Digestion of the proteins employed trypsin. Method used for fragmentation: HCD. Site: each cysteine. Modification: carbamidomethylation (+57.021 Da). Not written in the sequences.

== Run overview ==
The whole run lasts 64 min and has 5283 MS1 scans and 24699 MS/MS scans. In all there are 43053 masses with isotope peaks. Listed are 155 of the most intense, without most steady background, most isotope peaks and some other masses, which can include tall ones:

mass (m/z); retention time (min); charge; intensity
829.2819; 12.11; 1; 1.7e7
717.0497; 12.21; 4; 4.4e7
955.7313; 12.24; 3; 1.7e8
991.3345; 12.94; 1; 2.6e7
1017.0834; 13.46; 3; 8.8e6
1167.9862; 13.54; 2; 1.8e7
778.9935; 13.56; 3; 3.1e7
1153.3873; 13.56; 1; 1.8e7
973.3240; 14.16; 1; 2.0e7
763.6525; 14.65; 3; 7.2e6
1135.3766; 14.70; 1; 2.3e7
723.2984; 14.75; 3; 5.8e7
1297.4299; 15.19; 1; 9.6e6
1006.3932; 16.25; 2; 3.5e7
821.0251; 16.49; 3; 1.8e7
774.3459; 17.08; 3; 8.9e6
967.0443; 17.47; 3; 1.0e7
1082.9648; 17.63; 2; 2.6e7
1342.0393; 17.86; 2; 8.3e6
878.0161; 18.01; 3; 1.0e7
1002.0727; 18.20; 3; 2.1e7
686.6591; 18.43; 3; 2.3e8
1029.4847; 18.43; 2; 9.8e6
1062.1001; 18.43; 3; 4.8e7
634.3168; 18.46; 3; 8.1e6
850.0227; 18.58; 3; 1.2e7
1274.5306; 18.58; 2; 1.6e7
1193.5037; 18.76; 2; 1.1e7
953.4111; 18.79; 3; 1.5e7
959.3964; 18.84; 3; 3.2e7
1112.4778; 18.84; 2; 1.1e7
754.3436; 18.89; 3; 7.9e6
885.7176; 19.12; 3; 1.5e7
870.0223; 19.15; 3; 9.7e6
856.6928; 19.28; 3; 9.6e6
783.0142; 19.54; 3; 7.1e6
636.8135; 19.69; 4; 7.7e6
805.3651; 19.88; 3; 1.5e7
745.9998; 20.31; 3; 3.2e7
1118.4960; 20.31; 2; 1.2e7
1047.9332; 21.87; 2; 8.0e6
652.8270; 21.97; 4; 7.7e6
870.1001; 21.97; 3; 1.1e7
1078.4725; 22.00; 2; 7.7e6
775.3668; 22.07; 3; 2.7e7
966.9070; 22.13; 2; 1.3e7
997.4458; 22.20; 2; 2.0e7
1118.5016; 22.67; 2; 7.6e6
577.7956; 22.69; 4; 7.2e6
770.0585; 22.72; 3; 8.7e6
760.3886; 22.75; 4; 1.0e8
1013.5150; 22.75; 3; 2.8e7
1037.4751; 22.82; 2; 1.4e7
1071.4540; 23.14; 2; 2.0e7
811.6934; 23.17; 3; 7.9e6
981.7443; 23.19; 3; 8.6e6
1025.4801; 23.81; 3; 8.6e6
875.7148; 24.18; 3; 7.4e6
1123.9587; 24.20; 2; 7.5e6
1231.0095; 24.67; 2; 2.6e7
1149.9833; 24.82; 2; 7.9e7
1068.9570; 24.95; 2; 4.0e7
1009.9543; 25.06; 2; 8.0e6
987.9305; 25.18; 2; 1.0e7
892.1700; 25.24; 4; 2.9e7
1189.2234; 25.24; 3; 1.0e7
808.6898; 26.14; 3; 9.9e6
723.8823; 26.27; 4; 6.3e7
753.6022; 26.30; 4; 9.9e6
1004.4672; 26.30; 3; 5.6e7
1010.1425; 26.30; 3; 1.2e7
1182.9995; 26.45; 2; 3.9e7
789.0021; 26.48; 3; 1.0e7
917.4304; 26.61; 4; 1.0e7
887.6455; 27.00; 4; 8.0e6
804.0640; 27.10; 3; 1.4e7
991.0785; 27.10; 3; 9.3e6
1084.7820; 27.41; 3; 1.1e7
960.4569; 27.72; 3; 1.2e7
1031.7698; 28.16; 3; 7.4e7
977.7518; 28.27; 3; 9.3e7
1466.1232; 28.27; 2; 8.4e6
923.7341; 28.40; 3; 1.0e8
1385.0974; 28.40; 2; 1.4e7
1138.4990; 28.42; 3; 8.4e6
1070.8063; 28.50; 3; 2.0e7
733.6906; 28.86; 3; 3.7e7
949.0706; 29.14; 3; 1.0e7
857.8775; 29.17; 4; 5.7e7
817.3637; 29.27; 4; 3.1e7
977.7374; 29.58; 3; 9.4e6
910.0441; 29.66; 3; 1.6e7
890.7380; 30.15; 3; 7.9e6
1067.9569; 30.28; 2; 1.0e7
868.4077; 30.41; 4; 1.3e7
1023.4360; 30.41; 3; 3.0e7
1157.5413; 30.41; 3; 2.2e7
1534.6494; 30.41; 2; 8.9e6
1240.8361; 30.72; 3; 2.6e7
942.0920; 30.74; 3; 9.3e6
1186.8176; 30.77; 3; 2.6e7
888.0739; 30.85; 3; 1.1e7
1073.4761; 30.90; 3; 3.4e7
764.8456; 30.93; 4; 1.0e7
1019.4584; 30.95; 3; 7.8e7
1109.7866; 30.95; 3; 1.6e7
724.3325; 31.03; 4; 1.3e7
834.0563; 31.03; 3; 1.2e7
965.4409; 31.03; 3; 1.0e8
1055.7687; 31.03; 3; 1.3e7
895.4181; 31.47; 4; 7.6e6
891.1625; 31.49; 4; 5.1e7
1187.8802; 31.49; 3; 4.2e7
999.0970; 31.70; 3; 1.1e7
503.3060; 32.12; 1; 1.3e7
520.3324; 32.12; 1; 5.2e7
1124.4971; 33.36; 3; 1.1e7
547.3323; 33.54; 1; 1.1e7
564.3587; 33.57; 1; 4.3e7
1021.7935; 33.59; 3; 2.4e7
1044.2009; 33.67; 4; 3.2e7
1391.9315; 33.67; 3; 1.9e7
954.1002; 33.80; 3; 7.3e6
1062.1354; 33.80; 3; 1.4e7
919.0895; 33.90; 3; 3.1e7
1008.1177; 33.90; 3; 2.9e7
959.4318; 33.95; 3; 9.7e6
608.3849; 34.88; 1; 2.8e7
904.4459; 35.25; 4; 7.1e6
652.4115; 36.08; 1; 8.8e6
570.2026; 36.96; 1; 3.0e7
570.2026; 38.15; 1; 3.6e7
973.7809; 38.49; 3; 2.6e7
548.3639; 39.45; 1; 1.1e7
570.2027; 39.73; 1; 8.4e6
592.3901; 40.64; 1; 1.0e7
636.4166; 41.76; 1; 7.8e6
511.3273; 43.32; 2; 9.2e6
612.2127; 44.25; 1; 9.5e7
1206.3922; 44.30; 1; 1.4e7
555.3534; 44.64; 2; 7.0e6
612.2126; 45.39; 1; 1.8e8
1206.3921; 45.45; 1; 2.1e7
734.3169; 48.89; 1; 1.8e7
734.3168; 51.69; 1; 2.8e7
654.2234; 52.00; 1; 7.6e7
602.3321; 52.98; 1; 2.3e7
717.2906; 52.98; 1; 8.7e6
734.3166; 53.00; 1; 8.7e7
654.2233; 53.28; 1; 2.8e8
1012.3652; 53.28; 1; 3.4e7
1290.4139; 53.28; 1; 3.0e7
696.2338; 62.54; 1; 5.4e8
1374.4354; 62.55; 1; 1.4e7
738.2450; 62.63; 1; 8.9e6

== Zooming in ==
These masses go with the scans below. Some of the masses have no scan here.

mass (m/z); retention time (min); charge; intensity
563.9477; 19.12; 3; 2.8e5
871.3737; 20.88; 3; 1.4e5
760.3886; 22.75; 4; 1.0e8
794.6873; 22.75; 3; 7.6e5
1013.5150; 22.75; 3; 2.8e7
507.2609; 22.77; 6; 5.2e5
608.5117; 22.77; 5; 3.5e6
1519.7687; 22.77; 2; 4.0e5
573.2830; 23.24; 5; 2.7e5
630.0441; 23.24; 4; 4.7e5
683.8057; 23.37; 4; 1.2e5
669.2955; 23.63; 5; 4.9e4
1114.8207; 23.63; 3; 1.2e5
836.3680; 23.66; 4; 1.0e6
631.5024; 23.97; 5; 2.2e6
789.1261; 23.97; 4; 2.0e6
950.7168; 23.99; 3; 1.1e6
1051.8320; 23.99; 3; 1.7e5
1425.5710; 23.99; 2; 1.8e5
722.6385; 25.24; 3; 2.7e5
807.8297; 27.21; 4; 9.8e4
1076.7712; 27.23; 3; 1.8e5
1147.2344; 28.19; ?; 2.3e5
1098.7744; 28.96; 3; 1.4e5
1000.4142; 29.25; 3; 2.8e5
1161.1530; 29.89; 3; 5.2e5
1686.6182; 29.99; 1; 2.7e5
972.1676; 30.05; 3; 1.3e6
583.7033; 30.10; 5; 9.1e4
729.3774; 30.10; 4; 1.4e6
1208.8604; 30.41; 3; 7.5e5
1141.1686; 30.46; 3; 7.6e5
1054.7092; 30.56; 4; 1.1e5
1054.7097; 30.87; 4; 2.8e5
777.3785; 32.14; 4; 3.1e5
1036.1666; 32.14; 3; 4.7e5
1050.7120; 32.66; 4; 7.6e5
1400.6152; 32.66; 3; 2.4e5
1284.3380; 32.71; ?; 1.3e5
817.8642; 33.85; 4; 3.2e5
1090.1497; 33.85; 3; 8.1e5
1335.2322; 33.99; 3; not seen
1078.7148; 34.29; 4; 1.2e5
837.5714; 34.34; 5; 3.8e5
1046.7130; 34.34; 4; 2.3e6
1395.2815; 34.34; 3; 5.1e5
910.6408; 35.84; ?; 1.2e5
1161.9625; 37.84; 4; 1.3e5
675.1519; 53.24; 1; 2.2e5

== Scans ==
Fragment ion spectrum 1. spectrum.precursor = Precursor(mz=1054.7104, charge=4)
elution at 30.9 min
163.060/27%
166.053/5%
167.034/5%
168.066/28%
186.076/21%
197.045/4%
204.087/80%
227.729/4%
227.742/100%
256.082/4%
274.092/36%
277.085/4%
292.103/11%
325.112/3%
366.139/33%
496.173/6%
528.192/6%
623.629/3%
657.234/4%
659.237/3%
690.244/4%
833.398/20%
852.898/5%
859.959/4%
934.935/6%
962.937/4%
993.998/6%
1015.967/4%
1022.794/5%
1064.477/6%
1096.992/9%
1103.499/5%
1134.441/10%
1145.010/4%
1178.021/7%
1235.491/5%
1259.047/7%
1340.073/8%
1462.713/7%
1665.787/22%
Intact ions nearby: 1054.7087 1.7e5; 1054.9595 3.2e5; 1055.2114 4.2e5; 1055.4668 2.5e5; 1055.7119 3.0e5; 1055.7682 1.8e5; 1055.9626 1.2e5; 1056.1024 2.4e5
Peak assignments: [(166.05, "y1"), (277.09, "y2-H2O"), (496.17, "y4"), (659.24, "y5"), (852.90, "b17 2+"), (1103.50, "b22 2+"), (1134.44, "y9"), (1235.49, "y10")]
Possible peptides:
1) NPHVQQAAQNAAM[Oxidation]GAAQGAMNQPQTQYSATPNYTYSNEM[Oxidation]	low, 55%

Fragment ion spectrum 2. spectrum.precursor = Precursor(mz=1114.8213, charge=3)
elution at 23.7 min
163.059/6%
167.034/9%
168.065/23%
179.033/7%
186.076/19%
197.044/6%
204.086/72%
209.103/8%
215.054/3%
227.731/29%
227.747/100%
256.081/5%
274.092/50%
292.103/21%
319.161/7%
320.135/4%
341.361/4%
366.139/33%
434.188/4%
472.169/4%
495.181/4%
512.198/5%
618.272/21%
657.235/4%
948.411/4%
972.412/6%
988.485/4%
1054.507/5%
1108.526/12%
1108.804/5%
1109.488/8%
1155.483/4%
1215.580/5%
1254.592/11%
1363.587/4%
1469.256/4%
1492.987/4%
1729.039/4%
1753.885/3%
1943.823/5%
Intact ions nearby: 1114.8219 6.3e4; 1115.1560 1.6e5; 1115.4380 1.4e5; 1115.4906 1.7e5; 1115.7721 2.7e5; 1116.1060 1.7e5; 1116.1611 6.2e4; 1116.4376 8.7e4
Peak assignments: [(209.10, "b2"), (319.16, "y3"), (320.14, "b3-H2O"), (434.19, "y4"), (618.27, "y6"), (948.41, "b9")]
Possible peptides:
1) HAEQNGPVDGQGDNPGTQAAEHGADTAVPSDGDK	low, 60%

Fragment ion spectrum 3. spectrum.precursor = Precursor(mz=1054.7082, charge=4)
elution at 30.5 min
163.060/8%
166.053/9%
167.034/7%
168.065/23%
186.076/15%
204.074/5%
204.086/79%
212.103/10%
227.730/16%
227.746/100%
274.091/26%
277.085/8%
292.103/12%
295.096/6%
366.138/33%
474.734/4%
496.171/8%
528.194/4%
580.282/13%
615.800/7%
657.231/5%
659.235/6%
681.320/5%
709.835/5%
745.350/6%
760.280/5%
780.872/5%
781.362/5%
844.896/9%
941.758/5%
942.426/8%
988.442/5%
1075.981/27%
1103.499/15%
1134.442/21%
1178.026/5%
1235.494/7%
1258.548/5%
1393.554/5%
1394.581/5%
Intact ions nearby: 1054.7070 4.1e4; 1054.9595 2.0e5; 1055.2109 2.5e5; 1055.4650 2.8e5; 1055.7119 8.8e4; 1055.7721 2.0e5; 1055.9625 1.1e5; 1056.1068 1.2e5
Peak assignments: [(166.05, "y1"), (212.10, "b2"), (277.09, "y2-H2O"), (295.10, "y2"), (496.17, "y4"), (580.28, "b11 2+"), (615.80, "b12 2+"), (659.24, "y5"), (681.32, "b13 2+"), (709.84, "b14 2+"), (745.35, "b15 2+"), (760.28, "y6"), (780.87, "b16 2+"), (844.90, "b17 2+"), (1103.50, "b22 2+"), (1134.44, "y9"), (1235.49, "y10"), (1393.55, "y12")]
Possible peptides:
1) NPHVQQAAQNAAMGAAQGAM[Oxidation]NQPQTQYSATPNYTYSNEM[Oxidation]	high, 90%

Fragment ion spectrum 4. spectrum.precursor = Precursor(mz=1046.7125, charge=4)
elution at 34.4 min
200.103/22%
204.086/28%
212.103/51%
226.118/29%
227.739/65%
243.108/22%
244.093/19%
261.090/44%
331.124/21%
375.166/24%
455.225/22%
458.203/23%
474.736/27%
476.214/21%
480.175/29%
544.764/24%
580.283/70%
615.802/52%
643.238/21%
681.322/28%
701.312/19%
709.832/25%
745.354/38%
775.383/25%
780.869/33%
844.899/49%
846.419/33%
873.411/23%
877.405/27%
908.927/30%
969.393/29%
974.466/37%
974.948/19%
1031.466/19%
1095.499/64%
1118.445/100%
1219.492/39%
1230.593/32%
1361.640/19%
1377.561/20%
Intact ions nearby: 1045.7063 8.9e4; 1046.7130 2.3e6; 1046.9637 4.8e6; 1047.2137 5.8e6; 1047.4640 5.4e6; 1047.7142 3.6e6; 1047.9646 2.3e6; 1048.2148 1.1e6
Compared with scan 3, this peptide measures about 31.98 Da lighter. Recurring here: scan 3's b2, b11 2+, b12 2+, b13 2+, b14 2+, b15 2+, b16 2+ and b17 2+.
Peak assignments: [(200.10, "internal-QA"), (212.10, "b2"), (226.12, "internal-QP"), (243.11, "internal-QN"), (244.09, "internal-NE"), (261.09, "y2-H2O"), (331.12, "internal-SNE"), (375.17, "internal-PNY"), (455.23, "internal-QPQT"), (476.21, "internal-TPNY"), (480.18, "y4"), (544.76, "b10 2+"), (580.28, "b11 2+"), (615.80, "b12 2+"), (643.24, "y5"), (681.32, "b13 2+"), (701.31, "b14-NH3 2+"), (709.83, "b14 2+"), (745.35, "b15 2+"), (775.38, "b7"), (780.87, "b16 2+"), (844.90, "b17 2+"), (846.42, "b8"), (873.41, "b18 2+"), (908.93, "b19 2+"), (1031.47, "b21 2+"), (1095.50, "b22 2+"), (1118.45, "y9"), (1219.49, "y10"), (1230.59, "b12"), (1361.64, "b13"), (1377.56, "y12")]
Possible peptides:
1) NPHVQQAAQNAAMGAAQGAMNQPQTQYSATPNYTYSNEM	very high, 99%

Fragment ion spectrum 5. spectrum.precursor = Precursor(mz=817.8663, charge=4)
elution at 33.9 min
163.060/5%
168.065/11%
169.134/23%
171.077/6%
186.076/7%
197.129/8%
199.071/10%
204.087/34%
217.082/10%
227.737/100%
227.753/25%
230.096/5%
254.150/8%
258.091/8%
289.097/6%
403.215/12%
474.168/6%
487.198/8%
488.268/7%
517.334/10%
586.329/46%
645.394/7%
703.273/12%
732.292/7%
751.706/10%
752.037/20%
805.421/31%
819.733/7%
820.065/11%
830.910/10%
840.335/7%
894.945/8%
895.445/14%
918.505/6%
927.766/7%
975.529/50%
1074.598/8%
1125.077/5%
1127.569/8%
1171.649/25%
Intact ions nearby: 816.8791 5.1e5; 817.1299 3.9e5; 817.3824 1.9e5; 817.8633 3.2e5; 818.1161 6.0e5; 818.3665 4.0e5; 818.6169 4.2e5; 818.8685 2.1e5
Peak assignments: [(169.13, "internal-PV-CO"), (197.13, "internal-PV"), (199.07, "b2-H2O"), (217.08, "b2"), (230.10, "internal-PC-CO"), (254.15, "internal-PVG"), (258.09, "internal-PC"), (289.10, "internal-CQ"), (403.22, "y7 2+"), (474.17, "b4"), (487.20, "internal-PCTQ"), (488.27, "y9 2+"), (517.33, "y5"), (586.33, "y11 2+"), (645.39, "y6"), (703.27, "b6"), (805.42, "y7"), (830.91, "y16 2+"), (894.95, "y17 2+"), (895.45, "y17 2+ 13C"), (918.51, "y8"), (975.53, "y9"), (1074.60, "y10"), (1171.65, "y11")]
Possible peptides:
1) ESPCTQSQDSCSLQASDSEPVGLCQGSLIK	high, 90%

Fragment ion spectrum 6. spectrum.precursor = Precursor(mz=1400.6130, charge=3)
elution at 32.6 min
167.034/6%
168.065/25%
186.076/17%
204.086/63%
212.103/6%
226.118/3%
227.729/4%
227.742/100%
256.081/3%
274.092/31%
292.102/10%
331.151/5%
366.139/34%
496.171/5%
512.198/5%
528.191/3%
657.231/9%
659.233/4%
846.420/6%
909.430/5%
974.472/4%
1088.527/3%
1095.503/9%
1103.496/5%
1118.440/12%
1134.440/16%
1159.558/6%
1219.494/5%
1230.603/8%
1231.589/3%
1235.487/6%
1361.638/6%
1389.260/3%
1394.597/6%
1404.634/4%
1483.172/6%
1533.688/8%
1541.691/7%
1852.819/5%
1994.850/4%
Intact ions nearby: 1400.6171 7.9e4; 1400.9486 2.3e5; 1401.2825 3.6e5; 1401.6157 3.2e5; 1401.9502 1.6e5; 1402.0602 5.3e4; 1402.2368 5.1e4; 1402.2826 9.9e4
Relative to scan 3, the neutral mass is about 15.99 Da lighter. Recurring here: scan 3's b2, y4, y5, y9 and y10. Moved by the same mass, divided by the ion's charge: scan 3's b22 2+ to 1095.50.
Peak assignments: [(212.10, "b2"), (331.15, "b3-H2O"), (496.17, "y4"), (659.23, "y5"), (846.42, "b8"), (974.47, "b9"), (1088.53, "b10"), (1095.50, "b22 2+"), (1134.44, "y9"), (1159.56, "b11"), (1230.60, "b12"), (1235.49, "y10"), (1361.64, "b13"), (1394.60, "prec-H2O 3+"), (1483.17, "b29 2+"), (1533.69, "b30 2+"), (1852.82, "b35 2+"), (1994.85, "y37 2+")]
Possible peptides:
1) NPHVQQAAQNAAMGAAQGAMNQPQTQYSATPNYTYSNEM[Oxidation]	high, 90%

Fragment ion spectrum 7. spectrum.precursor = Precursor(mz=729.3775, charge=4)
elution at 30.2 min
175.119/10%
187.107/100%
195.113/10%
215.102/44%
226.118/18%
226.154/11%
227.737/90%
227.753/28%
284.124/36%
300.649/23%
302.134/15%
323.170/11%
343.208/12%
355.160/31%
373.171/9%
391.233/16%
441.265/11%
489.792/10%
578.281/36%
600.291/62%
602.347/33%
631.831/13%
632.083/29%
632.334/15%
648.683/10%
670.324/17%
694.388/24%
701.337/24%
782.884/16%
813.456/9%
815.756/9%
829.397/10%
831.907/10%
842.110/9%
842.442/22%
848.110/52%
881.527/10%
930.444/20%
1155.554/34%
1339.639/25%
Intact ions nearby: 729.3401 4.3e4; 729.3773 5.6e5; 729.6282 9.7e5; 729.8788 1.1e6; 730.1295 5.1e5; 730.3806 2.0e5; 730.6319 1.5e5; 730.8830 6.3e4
Peak assignments: [(175.12, "y1"), (187.11, "a2"), (195.11, "internal-PP"), (215.10, "b2"), (226.12, "internal-PQ"), (226.15, "internal-PK"), (284.12, "b3-H2O"), (300.65, "y5 2+"), (302.13, "b3"), (323.17, "internal-PPQ"), (343.21, "y3"), (355.16, "b4-H2O"), (373.17, "b4"), (391.23, "internal-PPPV"), (578.28, "y10 2+"), (600.29, "y5"), (670.32, "y12 2+"), (701.34, "y6"), (782.88, "y14 2+"), (815.76, "y23 3+"), (829.40, "y7"), (842.44, "b9-H2O"), (848.11, "y24 3+"), (930.44, "y8"), (1155.55, "y10"), (1339.64, "y12")]
Possible peptides:
1) DVSAPPPVPKPPAPPQPSPQTQTPCPAR	high, 90%

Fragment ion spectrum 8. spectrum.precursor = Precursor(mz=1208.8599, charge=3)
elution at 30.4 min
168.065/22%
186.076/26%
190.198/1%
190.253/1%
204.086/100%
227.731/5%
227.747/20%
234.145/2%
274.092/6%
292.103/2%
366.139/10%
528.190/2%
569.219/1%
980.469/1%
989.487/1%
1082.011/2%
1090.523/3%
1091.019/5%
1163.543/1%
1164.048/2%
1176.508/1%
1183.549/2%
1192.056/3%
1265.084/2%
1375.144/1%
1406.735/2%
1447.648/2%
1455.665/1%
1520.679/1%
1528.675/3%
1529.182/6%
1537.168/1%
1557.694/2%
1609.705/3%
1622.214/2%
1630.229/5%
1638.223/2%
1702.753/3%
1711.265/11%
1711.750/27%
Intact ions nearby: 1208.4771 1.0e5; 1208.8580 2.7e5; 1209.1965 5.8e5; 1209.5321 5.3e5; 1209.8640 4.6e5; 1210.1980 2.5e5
Peak assignments: no assignments
Possible peptides: no reliable match

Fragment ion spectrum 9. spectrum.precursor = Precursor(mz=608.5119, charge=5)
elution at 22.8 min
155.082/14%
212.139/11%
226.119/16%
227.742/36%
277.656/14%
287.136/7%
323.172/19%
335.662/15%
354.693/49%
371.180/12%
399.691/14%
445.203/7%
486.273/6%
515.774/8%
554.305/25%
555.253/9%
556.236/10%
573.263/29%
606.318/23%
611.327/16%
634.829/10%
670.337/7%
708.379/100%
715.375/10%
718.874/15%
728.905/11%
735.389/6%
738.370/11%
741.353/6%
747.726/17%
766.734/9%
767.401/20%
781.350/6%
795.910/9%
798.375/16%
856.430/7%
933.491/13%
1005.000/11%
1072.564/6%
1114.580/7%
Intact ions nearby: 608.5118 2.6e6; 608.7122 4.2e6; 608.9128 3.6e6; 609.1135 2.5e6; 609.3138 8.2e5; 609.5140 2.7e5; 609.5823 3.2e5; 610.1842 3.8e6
Peak assignments: [(155.08, "internal-GP"), (226.12, "internal-QP"), (277.66, "y5 2+"), (323.17, "internal-PPQ"), (354.69, "y7 2+"), (445.20, "b4"), (515.77, "y10 2+"), (554.31, "y5"), (555.25, "b5-H2O"), (556.24, "b5-NH3"), (573.26, "b5"), (611.33, "y6"), (708.38, "y7"), (715.38, "y21 3+"), (738.37, "b14 2+"), (741.35, "b7"), (747.73, "y22 3+"), (766.73, "y23 3+"), (781.35, "b8-NH3"), (798.38, "b8"), (933.49, "y9"), (1005.00, "b20 2+"), (1072.56, "y21 2+")]
Possible peptides:
1) QTSQQPAGPPAQQRPPPQGGPPQPGPGPQR	high, 90%

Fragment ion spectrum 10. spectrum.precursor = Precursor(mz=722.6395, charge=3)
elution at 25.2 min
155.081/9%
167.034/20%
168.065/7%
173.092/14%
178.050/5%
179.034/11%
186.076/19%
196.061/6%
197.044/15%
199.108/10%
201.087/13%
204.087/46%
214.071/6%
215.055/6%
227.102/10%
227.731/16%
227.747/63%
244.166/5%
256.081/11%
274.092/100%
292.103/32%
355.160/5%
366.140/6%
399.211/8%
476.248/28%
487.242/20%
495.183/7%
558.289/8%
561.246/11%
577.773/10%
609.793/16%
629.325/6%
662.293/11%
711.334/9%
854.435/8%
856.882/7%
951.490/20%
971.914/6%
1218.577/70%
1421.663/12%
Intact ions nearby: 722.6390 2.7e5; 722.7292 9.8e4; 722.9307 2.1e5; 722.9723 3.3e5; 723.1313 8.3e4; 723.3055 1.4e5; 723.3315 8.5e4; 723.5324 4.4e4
Peak assignments: no assignments
Possible peptides: unidentified

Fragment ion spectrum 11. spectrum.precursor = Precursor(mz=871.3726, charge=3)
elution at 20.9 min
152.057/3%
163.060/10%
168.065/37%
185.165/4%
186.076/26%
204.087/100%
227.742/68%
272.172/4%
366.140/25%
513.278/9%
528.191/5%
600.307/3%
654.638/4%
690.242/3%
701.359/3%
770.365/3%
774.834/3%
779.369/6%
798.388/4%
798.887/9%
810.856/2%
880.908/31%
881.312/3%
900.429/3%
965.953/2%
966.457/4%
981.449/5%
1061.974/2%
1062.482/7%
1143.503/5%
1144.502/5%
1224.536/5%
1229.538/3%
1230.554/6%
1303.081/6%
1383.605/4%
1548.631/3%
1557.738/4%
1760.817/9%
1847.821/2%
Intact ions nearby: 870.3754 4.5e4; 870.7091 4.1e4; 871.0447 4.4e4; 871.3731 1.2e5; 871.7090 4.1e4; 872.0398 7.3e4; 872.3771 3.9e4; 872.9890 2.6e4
Peak assignments: [(168.07, "HexNAc-2H2O oxonium"), (185.17, "a2"), (186.08, "HexNAc-H2O oxonium"), (204.09, "HexNAc oxonium"), (272.17, "y2"), (366.14, "HexHexNAc oxonium"), (513.28, "y5"), (528.19, "Hex2HexNAc oxonium"), (600.31, "y6"), (701.36, "y7"), (779.37, "Y0 2+"), (798.39, "y8-H2O"), (880.91, "Y1 2+"), (1144.50, "Y4 2+"), (1383.61, "b14"), (1557.74, "Y0"), (1760.82, "Y1")]
Possible peptides:
1) VICTGPN[Glycan:HexNAc2Hex4]DTSPGSPR	high, 90%

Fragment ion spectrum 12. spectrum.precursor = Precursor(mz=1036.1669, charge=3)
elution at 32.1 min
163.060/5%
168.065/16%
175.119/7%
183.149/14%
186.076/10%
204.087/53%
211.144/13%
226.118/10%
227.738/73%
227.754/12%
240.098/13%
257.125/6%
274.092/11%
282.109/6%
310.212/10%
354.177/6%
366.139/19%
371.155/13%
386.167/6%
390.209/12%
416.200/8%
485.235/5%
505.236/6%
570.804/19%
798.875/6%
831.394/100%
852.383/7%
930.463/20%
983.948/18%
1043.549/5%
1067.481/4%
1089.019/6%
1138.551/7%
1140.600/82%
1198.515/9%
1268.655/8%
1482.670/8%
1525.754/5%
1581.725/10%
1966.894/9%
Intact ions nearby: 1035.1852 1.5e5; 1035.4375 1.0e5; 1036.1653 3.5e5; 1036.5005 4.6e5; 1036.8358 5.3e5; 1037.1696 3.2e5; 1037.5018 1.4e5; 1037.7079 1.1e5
Peak assignments: [(175.12, "y1"), (183.15, "internal-PI-CO"), (211.14, "internal-PI"), (226.12, "internal-PQ"), (257.13, "internal-QQ"), (282.11, "b3-H2O"), (310.21, "internal-PIV"), (354.18, "internal-PQQ"), (371.16, "b4"), (386.17, "internal-EQQ"), (390.21, "y3"), (416.20, "y7 2+"), (485.24, "internal-VEQQ"), (505.24, "y4"), (570.80, "y10 2+"), (831.39, "y7"), (852.38, "b8"), (930.46, "y8"), (1043.55, "y9"), (1067.48, "b10"), (1140.60, "y10"), (1198.52, "b11"), (1268.66, "y11"), (1482.67, "b15"), (1525.75, "y13"), (1581.73, "b16"), (1966.89, "b19")]
Possible peptides:
1) DSPAPQQQTNMGGGIVEQQPIVPTQDSQR	very high, 99%

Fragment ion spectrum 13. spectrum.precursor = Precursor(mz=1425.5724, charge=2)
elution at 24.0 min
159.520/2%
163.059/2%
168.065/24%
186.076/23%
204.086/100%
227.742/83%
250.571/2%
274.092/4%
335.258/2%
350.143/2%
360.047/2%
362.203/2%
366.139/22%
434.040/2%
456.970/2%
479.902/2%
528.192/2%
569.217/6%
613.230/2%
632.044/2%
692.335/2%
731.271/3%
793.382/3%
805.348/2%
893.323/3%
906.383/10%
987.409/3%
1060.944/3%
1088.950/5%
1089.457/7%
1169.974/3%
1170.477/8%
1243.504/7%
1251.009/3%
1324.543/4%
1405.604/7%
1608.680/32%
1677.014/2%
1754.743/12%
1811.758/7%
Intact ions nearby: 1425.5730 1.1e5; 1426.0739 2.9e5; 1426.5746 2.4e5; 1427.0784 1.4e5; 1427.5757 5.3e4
Peak assignments: [(168.07, "HexNAc-2H2O oxonium"), (186.08, "HexNAc-H2O oxonium"), (204.09, "HexNAc oxonium"), (362.20, "y3"), (366.14, "HexHexNAc oxonium"), (528.19, "Hex2HexNAc oxonium"), (613.23, "b5"), (692.34, "y6"), (793.38, "y7"), (906.38, "Y2 2+"), (987.41, "Y3 2+"), (1405.60, "Y0"), (1608.68, "Y1"), (1754.74, "Y1+Fuc"), (1811.76, "Y2")]
Possible peptides:
1) DYGN[Glycan:HexNAc4Hex3Fuc1]YTCVATNK	high, 90%

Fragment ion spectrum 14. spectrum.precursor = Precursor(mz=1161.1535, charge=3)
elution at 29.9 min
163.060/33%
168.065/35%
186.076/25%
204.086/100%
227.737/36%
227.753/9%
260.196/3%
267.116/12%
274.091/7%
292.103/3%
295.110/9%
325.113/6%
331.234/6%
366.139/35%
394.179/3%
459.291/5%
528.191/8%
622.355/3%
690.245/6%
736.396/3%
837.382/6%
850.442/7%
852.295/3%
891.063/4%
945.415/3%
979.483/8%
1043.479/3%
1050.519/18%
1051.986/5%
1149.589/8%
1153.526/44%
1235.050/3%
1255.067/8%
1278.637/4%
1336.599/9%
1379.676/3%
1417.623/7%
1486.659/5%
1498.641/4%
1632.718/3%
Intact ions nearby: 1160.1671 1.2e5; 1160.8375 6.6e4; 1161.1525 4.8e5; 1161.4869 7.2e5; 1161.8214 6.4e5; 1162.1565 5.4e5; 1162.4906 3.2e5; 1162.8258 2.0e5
Peak assignments: [(168.07, "HexNAc-2H2O oxonium"), (186.08, "HexNAc-H2O oxonium"), (204.09, "HexNAc oxonium"), (260.20, "y2"), (267.12, "a2"), (295.11, "b2"), (331.23, "y3"), (366.14, "HexHexNAc oxonium"), (394.18, "b3"), (459.29, "y4"), (528.19, "Hex2HexNAc oxonium"), (622.36, "y5"), (736.40, "y6"), (850.44, "y7"), (891.06, "Y3 3+"), (979.48, "y8"), (1050.52, "y9"), (1051.99, "Y0 2+"), (1149.59, "y10"), (1153.53, "Y1 2+"), (1255.07, "Y2 2+"), (1278.64, "y11"), (1379.68, "y12")]
Possible peptides:
1) MYVTNDTEVAENNYQALK plus an N-glycan near 1378 Da; its composition is open	high, 90%

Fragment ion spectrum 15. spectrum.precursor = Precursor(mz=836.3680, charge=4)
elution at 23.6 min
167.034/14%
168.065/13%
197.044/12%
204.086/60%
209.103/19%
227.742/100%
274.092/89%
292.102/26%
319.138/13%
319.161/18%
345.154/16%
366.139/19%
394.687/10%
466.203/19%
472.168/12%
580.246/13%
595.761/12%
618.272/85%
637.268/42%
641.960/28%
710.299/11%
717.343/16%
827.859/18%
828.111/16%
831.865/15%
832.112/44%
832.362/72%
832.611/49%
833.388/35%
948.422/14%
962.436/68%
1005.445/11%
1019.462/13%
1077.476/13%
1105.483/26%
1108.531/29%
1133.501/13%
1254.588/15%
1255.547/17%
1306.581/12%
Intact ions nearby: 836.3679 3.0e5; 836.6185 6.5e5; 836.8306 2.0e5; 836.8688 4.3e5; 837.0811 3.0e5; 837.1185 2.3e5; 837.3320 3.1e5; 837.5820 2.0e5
Peak assignments: [(209.10, "b2"), (319.14, "b6 2+"), (319.16, "y3"), (394.69, "y8 2+"), (466.20, "b4"), (472.17, "internal-PSDGD"), (580.25, "b5"), (595.76, "b12 2+"), (618.27, "y6"), (637.27, "b6"), (641.96, "y20 3+"), (710.30, "b14 2+"), (717.34, "y7"), (831.87, "prec-H2O 4+"), (832.11, "prec-NH3 4+"), (832.36, "prec-NH3 4+ 13C"), (832.61, "prec-NH3 4+ 13C2"), (833.39, "b8"), (948.42, "b9"), (962.44, "y20 2+"), (1005.45, "b10"), (1019.46, "y21 2+"), (1105.48, "y23 2+"), (1133.50, "b11"), (1255.55, "y26 2+")]
Possible peptides:
1) HAEQNGPVDGQGDNPGTQAAEHGADTAVPSDGDK	high, 90%

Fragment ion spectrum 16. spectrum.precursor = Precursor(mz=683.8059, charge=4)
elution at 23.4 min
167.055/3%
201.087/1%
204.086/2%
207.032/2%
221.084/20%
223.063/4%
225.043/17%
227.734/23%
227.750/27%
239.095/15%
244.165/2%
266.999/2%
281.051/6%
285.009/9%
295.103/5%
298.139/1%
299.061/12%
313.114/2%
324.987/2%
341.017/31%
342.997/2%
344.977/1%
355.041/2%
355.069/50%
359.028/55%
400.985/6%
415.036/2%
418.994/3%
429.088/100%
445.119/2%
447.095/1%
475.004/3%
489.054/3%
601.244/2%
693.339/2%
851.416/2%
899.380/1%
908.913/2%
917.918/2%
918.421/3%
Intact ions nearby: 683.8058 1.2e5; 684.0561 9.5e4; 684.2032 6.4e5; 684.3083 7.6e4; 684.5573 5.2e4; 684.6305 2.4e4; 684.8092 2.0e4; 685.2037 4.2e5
Peak assignments: [(201.09, "b2"), (244.17, "y2"), (601.24, "b6"), (693.34, "y7"), (851.42, "y9"), (908.91, "y20-H2O 2+"), (917.92, "y20 2+"), (918.42, "y20 2+ 13C")]
Possible peptides:
1) EAAEAEPAEPGSPSAETEGASASSTSSPK	low, 60%

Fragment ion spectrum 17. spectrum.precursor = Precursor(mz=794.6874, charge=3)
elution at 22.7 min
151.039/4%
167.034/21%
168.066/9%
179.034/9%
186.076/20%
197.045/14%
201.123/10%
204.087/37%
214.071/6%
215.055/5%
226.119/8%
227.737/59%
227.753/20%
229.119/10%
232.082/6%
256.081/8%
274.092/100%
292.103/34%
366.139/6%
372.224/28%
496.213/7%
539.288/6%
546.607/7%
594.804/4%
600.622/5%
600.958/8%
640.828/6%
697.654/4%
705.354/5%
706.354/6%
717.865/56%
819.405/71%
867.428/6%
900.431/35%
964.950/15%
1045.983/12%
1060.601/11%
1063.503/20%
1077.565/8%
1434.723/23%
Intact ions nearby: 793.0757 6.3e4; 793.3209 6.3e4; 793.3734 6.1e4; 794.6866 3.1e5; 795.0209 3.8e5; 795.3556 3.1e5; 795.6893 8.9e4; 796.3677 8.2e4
Peak assignments: [(168.07, "HexNAc-2H2O oxonium"), (186.08, "HexNAc-H2O oxonium"), (201.12, "a2"), (204.09, "HexNAc oxonium"), (226.12, "internal-PQ"), (229.12, "b2"), (274.09, "NeuAc-H2O oxonium"), (292.10, "NeuAc oxonium"), (366.14, "HexHexNAc oxonium"), (372.22, "y3"), (539.29, "y10 2+"), (546.61, "Y1 3+"), (594.80, "y11-H2O 2+"), (705.35, "b6"), (717.87, "Y0 2+"), (819.41, "Y1 2+"), (867.43, "y8"), (1063.50, "b10"), (1077.57, "y10"), (1434.72, "Y0")]
Possible peptides:
1) VEEPIHAT[Glycan:O-HexNAc1Hex1NeuAc2]ADPQK	high, 90%

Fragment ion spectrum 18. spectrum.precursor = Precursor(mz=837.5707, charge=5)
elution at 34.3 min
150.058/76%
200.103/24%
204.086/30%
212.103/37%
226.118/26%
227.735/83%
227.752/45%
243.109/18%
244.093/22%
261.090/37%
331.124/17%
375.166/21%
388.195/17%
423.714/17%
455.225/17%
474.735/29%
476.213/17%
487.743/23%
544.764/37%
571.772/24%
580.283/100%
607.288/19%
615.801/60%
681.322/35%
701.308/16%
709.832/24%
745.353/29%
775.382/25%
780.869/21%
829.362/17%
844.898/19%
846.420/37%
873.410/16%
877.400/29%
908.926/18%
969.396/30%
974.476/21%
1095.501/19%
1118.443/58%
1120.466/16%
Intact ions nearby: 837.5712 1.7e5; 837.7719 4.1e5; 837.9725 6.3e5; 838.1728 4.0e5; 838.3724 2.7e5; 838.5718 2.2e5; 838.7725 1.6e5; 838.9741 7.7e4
Same neutral mass as scan 4, at another charge and at about the same time. Shared peaks include scan 4's b14 2+, b15 2+, b16 2+, b17 2+, b18 2+, b19 2+, b22 2+ and y9.
Peak assignments: [(150.06, "y1"), (200.10, "internal-QA"), (212.10, "b2"), (226.12, "internal-QP"), (243.11, "internal-QN"), (244.09, "internal-NE"), (261.09, "y2-H2O"), (331.12, "internal-SNE"), (375.17, "internal-PNY"), (388.20, "b7 2+"), (423.71, "b8 2+"), (455.23, "internal-QPQT"), (476.21, "internal-TPNY"), (487.74, "b9 2+"), (544.76, "b10 2+"), (571.77, "b11-NH3 2+"), (580.28, "b11 2+"), (607.29, "b12-NH3 2+"), (615.80, "b12 2+"), (681.32, "b13 2+"), (709.83, "b14 2+"), (745.35, "b15 2+"), (775.38, "b7"), (780.87, "b16 2+"), (844.90, "b17 2+"), (846.42, "b8"), (873.41, "b18 2+"), (908.93, "b19 2+"), (974.48, "b9"), (1095.50, "b22 2+"), (1118.44, "y9")]
Possible peptides:
1) NPHVQQAAQNAAMGAAQGAMNQPQTQYSATPNYTYSNEM	high, 90%

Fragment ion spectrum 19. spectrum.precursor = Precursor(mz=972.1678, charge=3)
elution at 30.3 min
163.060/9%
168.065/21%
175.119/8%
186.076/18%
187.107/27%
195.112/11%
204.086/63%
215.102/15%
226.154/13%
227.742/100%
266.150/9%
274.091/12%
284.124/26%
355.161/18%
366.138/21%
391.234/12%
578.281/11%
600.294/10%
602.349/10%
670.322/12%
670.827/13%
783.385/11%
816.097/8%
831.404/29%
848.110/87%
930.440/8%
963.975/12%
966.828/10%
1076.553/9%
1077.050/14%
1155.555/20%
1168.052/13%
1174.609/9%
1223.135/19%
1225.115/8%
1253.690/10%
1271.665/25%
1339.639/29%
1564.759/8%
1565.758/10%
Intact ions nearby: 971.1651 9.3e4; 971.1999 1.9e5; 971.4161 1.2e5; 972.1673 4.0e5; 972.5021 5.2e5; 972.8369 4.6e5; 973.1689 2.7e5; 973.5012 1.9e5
The same neutral mass as scan 7, at another charge and at about the same time. Shared peaks include that scan's b2, y1, y5, y8, y10, y10 2+, y12 and y12 2+.
Peak assignments: [(175.12, "y1"), (187.11, "a2"), (215.10, "b2"), (266.15, "internal-APP"), (284.12, "b3-H2O"), (355.16, "b4-H2O"), (391.23, "internal-PPPV"), (578.28, "y10 2+"), (600.29, "y5"), (670.32, "y12 2+"), (670.83, "y12 2+ 13C"), (831.40, "y15 2+"), (930.44, "y8"), (963.98, "y18 2+"), (1076.55, "y20 2+"), (1077.05, "y20 2+ 13C"), (1155.56, "y10"), (1174.61, "y22 2+"), (1223.14, "y23 2+"), (1253.69, "b13"), (1271.67, "y24 2+"), (1339.64, "y12"), (1564.76, "y14"), (1565.76, "y14 13C")]
Possible peptides:
1) DVSAPPPVPKPPAPPQPSPQTQTPCPAR	high, 90%

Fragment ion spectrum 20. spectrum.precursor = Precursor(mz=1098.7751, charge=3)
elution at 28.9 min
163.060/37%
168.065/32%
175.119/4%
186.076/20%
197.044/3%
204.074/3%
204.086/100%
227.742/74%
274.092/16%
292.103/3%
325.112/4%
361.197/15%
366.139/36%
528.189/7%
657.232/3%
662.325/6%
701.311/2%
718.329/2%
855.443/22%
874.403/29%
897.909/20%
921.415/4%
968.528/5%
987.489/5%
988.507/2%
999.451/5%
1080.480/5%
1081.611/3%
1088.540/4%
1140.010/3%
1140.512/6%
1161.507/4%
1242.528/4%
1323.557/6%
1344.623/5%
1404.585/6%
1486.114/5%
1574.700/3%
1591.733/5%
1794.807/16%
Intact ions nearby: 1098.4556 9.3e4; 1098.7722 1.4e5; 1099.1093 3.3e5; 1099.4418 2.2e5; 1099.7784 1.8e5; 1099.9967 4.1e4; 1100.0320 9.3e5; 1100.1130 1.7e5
Peak assignments: [(168.07, "HexNAc-2H2O oxonium"), (175.12, "y1"), (186.08, "HexNAc-H2O oxonium"), (204.09, "HexNAc oxonium"), (361.20, "y2"), (366.14, "HexHexNAc oxonium"), (528.19, "Hex2HexNAc oxonium"), (662.33, "y5"), (701.31, "b7-NH3"), (718.33, "b7"), (874.40, "y7"), (897.91, "Y1 2+"), (987.49, "y8"), (1080.48, "Y3 2+"), (1088.54, "y9"), (1161.51, "Y4 2+"), (1242.53, "Y5 2+"), (1591.73, "Y0"), (1794.81, "Y1")]
Possible peptides:
1) SSSNQTLPDSVDWR with an N-glycan of about 1703 Da, composition not settled	high, 90%

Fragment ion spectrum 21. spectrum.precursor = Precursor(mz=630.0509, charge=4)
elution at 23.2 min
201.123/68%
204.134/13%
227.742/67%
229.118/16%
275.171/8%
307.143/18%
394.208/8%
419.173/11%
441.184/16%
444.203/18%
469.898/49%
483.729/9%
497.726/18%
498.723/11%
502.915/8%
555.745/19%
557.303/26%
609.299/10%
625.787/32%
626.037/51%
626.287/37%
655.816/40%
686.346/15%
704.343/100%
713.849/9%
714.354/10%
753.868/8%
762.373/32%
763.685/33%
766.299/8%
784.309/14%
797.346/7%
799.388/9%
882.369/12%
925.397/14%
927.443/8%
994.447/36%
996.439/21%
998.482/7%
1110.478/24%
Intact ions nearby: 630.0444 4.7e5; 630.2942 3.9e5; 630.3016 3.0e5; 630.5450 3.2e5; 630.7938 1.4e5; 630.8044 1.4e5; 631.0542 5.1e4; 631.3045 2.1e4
Peak assignments: [(204.13, "y2"), (275.17, "y3"), (394.21, "internal-PPAQ"), (441.18, "b8 2+"), (497.73, "b9 2+"), (557.30, "y7"), (609.30, "internal-PPAQSQ"), (686.35, "y8"), (713.85, "y15 2+"), (714.35, "y15 2+ 13C"), (753.87, "y16-NH3 2+"), (762.37, "y16 2+"), (766.30, "b7-H2O"), (784.31, "b7"), (994.45, "b9")]
Possible peptides:
1) TEGHEETPLPPAQSQTQEGGPAAGK	high, 90%

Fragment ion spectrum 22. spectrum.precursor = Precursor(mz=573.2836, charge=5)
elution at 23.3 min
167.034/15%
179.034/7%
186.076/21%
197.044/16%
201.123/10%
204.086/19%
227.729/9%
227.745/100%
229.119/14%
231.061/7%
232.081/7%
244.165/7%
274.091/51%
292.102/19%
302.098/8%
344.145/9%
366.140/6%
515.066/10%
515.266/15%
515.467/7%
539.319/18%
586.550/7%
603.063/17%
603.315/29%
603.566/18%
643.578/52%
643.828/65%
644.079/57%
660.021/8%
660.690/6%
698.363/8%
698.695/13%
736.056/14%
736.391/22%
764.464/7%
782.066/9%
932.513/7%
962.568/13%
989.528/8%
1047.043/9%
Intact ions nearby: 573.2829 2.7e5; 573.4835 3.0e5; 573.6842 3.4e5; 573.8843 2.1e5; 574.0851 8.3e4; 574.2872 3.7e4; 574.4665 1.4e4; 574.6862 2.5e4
Peak assignments: no assignments
Possible peptides: not identified

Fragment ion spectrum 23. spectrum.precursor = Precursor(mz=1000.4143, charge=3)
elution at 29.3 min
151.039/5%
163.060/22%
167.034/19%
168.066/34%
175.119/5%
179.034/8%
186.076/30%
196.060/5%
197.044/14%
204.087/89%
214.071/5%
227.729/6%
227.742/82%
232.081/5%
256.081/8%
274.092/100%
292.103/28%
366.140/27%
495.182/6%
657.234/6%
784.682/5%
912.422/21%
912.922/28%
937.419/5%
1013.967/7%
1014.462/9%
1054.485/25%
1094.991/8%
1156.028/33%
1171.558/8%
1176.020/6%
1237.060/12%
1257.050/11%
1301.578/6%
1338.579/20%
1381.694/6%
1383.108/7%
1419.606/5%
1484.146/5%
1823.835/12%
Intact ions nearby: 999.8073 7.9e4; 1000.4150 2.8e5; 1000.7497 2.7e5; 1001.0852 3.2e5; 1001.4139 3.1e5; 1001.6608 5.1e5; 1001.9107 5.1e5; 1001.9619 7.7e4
Peak assignments: no assignments
Possible peptides: no reliable match

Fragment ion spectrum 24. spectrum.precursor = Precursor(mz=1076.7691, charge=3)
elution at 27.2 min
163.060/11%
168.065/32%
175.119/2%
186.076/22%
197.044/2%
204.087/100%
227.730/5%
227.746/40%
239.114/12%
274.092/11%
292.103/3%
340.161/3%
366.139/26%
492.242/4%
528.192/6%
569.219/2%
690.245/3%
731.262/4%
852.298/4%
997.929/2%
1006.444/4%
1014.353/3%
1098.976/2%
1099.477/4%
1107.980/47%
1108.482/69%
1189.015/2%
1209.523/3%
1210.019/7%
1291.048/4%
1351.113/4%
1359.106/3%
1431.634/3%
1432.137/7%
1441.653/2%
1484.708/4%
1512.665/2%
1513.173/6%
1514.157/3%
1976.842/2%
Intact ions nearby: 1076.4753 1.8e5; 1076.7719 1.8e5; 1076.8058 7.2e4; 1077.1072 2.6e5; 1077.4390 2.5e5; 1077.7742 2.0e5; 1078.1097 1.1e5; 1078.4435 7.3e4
Peak assignments: [(168.07, "HexNAc-2H2O oxonium"), (175.12, "y1"), (186.08, "HexNAc-H2O oxonium"), (204.09, "HexNAc oxonium"), (239.11, "b2"), (340.16, "b3"), (366.14, "HexHexNAc oxonium"), (528.19, "Hex2HexNAc oxonium"), (731.26, "b6"), (1006.44, "Y0 2+"), (1107.98, "Y1 2+"), (1108.48, "Y1 2+ 13C"), (1209.52, "Y2 2+"), (1210.02, "Y2 2+ 13C"), (1441.65, "y12")]
Possible peptides:
1) THTCACPTNFYLAADNR plus an N-glycan near 1216 Da; its composition is open	high, 90%

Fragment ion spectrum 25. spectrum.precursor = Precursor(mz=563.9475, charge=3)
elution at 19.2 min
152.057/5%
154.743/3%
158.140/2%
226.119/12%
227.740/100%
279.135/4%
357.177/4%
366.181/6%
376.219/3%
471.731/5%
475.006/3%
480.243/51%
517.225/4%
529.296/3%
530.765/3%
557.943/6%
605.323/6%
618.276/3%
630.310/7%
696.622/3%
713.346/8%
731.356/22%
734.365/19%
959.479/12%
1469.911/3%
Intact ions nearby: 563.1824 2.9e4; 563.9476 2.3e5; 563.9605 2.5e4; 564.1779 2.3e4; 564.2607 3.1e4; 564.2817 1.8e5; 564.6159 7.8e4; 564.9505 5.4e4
Peak assignments: [(226.12, "internal-PQ"), (357.18, "b7-H2O 2+"), (366.18, "b7 2+"), (376.22, "y4"), (471.73, "y9-NH3 2+"), (480.24, "y9 2+"), (517.23, "b5"), (530.77, "y10 2+"), (557.94, "prec-H2O 3+"), (605.32, "y6"), (630.31, "b6"), (713.35, "b7-H2O"), (731.36, "b7"), (734.37, "y7"), (959.48, "y9")]
Possible peptides:
1) SDKADLTPQETQGTAK	high, 90%

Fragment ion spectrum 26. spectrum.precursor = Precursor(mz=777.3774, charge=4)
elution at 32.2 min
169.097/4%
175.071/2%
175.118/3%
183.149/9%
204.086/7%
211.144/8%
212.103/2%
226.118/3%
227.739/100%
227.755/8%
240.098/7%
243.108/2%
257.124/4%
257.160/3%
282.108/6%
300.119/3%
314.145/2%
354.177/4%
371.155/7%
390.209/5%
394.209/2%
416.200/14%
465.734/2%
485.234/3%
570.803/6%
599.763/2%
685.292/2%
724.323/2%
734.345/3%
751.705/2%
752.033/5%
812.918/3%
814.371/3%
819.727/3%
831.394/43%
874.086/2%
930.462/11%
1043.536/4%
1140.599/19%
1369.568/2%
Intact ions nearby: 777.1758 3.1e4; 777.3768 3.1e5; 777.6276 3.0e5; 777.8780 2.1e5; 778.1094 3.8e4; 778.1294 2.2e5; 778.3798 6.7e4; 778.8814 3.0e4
Same neutral mass as scan 12, in a different charge state and at about the same time. Shared peaks include that scan's y1, y3, y7, y7 2+, y8, y9, y10 and y10 2+.
Peak assignments: [(169.10, "internal-PA"), (175.07, "a2"), (175.12, "y1"), (183.15, "internal-PI-CO"), (211.14, "internal-PI"), (226.12, "internal-PQ"), (257.12, "internal-QQ"), (282.11, "b3-H2O"), (300.12, "b3"), (354.18, "internal-PQQ"), (371.16, "b4"), (390.21, "y3"), (394.21, "internal-PAPQ"), (416.20, "y7 2+"), (465.73, "y8 2+"), (485.23, "internal-VEQQ"), (570.80, "y10 2+"), (724.32, "b7"), (734.35, "y6"), (812.92, "y14 2+"), (814.37, "y7-NH3"), (831.39, "y7"), (930.46, "y8"), (1043.54, "y9"), (1140.60, "y10"), (1369.57, "b14")]
Possible peptides:
1) DSPAPQQQTNMGGGIVEQQPIVPTQDSQR	high, 90%

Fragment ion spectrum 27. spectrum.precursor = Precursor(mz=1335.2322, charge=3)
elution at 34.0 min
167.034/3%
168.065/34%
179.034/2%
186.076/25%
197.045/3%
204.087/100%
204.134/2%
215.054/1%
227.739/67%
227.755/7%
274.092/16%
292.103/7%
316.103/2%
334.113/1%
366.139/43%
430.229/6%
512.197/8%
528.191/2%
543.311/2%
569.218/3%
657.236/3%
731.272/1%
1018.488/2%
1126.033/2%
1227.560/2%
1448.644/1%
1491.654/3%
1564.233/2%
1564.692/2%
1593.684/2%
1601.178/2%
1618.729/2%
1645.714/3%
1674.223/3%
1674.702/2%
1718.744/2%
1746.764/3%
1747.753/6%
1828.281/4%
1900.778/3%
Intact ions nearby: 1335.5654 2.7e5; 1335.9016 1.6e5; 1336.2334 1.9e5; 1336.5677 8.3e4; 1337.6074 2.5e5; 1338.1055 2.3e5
Peak assignments: no assignments
Possible peptides: unknown

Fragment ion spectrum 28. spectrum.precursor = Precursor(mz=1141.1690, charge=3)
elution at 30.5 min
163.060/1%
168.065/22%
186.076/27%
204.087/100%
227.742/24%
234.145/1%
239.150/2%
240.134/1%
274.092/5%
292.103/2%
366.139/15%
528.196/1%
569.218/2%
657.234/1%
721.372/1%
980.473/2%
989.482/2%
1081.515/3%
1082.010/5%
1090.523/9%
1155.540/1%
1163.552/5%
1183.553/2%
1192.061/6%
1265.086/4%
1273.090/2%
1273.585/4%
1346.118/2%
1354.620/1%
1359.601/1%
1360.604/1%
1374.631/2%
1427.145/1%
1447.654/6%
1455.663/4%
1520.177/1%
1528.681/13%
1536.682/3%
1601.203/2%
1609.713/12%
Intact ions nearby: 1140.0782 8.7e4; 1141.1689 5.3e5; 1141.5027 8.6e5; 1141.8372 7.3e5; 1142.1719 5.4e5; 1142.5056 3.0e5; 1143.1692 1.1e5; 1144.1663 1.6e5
Peak assignments: no assignments
Possible peptides: unassigned

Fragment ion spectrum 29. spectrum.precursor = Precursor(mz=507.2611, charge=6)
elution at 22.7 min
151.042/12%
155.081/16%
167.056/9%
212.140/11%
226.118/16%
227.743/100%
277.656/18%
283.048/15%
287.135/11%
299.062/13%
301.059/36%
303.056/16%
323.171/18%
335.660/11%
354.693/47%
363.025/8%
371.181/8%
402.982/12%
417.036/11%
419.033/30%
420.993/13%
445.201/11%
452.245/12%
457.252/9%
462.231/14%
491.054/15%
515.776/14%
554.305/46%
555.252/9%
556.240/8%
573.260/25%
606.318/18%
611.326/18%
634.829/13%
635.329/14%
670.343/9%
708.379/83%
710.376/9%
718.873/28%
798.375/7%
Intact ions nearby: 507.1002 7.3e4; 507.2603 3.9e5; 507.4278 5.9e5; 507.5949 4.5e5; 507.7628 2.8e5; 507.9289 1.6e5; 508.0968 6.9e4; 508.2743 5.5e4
The same neutral mass as scan 9, at another charge and at about the same time. The peaks in common include that scan's b5, b8, y5, y5 2+, y6, y7, y7 2+ and y10 2+.
Peak assignments: [(226.12, "internal-PAG"), (277.66, "y5 2+"), (323.17, "internal-PPQ"), (354.69, "y7 2+"), (445.20, "b4"), (457.25, "y4"), (515.78, "y10 2+"), (554.31, "y5"), (555.25, "b5-H2O"), (556.24, "b5-NH3"), (573.26, "b5"), (611.33, "y6"), (708.38, "y7"), (798.38, "b8")]
Possible peptides:
1) QTSQQPAGPPAQQRPPPQGGPPQPGPGPQR	high, 90%

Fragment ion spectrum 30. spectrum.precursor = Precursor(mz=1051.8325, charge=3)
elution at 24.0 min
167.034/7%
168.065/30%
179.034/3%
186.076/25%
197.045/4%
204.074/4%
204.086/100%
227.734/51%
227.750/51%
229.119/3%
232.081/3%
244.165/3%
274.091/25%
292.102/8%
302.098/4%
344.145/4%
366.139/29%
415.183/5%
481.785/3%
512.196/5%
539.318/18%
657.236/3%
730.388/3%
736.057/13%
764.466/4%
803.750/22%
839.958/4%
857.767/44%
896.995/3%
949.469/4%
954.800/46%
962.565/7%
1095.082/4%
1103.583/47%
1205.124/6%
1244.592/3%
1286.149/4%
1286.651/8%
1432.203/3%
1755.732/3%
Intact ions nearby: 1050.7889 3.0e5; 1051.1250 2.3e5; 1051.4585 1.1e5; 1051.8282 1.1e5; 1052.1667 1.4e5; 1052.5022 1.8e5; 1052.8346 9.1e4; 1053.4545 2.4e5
Peak assignments: [(168.07, "HexNAc-2H2O oxonium"), (186.08, "HexNAc-H2O oxonium"), (204.09, "HexNAc oxonium"), (229.12, "b2"), (244.17, "y2"), (274.09, "NeuAc-H2O oxonium"), (292.10, "NeuAc oxonium"), (302.10, "internal-DDA"), (344.15, "b3"), (366.14, "HexHexNAc oxonium"), (415.18, "b4"), (481.79, "y9 2+"), (539.32, "y5"), (657.24, "HexHexNAcNeuAc oxonium"), (736.06, "Y0 3+"), (764.47, "y7"), (803.75, "Y1 3+"), (839.96, "y15 2+"), (962.57, "y9"), (1103.58, "Y0 2+"), (1205.12, "Y1 2+"), (1244.59, "b11")]
Possible peptides:
1) LDDALEDTDKKPTPKPPTPK with O-linked sugar of composition HexNAc1Hex1NeuAc2 (+947.323 Da); the site is not settled	high, 90%

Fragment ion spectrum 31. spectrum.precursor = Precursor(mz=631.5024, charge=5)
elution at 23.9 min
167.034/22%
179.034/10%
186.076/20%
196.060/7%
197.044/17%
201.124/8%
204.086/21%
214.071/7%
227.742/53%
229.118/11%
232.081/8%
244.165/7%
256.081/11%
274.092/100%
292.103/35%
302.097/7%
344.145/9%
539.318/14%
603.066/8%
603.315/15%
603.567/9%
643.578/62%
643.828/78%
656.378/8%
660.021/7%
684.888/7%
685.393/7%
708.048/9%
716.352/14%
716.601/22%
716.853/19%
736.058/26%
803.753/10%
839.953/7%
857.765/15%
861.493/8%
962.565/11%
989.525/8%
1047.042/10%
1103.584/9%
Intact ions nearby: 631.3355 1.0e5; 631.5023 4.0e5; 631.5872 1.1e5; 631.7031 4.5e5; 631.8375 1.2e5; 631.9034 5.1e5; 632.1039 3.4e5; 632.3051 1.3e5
Peak assignments: no assignments
Possible peptides: no confident match

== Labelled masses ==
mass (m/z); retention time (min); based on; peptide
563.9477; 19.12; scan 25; SDKADLTPQETQGTAK
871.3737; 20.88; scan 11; VICTGPN[Glycan:HexNAc2Hex4]DTSPGSPR
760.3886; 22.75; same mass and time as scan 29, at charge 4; QTSQQPAGPPAQQRPPPQGGPPQPGPGPQR
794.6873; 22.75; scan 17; VEEPIHAT[Glycan:O-HexNAc1Hex1NeuAc2]ADPQK
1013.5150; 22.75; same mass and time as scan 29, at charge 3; QTSQQPAGPPAQQRPPPQGGPPQPGPGPQR
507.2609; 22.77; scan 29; QTSQQPAGPPAQQRPPPQGGPPQPGPGPQR
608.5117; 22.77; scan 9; QTSQQPAGPPAQQRPPPQGGPPQPGPGPQR
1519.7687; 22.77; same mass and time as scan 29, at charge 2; QTSQQPAGPPAQQRPPPQGGPPQPGPGPQR
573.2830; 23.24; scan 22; unknown
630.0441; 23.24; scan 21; TEGHEETPLPPAQSQTQEGGPAAGK
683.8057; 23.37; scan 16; EAAEAEPAEPGSPSAETEGASASSTSSPK (uncertain)
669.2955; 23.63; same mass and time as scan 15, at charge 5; HAEQNGPVDGQGDNPGTQAAEHGADTAVPSDGDK
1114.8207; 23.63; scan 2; HAEQNGPVDGQGDNPGTQAAEHGADTAVPSDGDK (uncertain)
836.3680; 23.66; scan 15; HAEQNGPVDGQGDNPGTQAAEHGADTAVPSDGDK
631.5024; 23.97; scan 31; unknown
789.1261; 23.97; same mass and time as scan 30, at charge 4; LDDALEDTDKKPTPKPPTPK + O-linked sugar of composition HexNAc1Hex1NeuAc2 (+947.323 Da) (site open)
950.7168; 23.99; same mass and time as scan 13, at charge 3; DYGN[Glycan:HexNAc4Hex3Fuc1]YTCVATNK
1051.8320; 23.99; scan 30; LDDALEDTDKKPTPKPPTPK with O-linked sugar of composition HexNAc1Hex1NeuAc2 (+947.323 Da) (unlocalised)
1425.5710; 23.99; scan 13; DYGN[Glycan:HexNAc4Hex3Fuc1]YTCVATNK
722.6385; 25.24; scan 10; unknown
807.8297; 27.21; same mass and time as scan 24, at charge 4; THTCACPTNFYLAADNR carrying about 1216 Da of N-glycan of unsettled composition
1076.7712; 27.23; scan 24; THTCACPTNFYLAADNR plus an N-glycan near 1216 Da; its composition is open
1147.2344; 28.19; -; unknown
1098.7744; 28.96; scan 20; SSSNQTLPDSVDWR carrying about 1703 Da of N-glycan of unsettled composition
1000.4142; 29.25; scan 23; unknown
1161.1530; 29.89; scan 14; MYVTNDTEVAENNYQALK with an N-glycan of about 1378 Da, composition not settled
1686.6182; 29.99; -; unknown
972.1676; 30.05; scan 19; DVSAPPPVPKPPAPPQPSPQTQTPCPAR
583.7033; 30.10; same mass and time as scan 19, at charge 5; DVSAPPPVPKPPAPPQPSPQTQTPCPAR
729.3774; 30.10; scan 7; DVSAPPPVPKPPAPPQPSPQTQTPCPAR
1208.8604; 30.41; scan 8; unknown
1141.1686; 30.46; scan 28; unknown
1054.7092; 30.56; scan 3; NPHVQQAAQNAAMGAAQGAM[Oxidation]NQPQTQYSATPNYTYSNEM[Oxidation]
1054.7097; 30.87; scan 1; NPHVQQAAQNAAM[Oxidation]GAAQGAMNQPQTQYSATPNYTYSNEM[Oxidation] (uncertain)
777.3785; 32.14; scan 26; DSPAPQQQTNMGGGIVEQQPIVPTQDSQR
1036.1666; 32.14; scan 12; DSPAPQQQTNMGGGIVEQQPIVPTQDSQR
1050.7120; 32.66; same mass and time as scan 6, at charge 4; NPHVQQAAQNAAMGAAQGAMNQPQTQYSATPNYTYSNEM[Oxidation]
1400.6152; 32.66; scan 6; NPHVQQAAQNAAMGAAQGAMNQPQTQYSATPNYTYSNEM[Oxidation]
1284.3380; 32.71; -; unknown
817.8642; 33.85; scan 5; ESPCTQSQDSCSLQASDSEPVGLCQGSLIK
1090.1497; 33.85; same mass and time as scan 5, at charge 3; ESPCTQSQDSCSLQASDSEPVGLCQGSLIK
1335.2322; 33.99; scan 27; unknown
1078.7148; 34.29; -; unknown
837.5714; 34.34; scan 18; NPHVQQAAQNAAMGAAQGAMNQPQTQYSATPNYTYSNEM
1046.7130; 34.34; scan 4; NPHVQQAAQNAAMGAAQGAMNQPQTQYSATPNYTYSNEM
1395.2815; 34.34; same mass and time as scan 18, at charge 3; NPHVQQAAQNAAMGAAQGAMNQPQTQYSATPNYTYSNEM
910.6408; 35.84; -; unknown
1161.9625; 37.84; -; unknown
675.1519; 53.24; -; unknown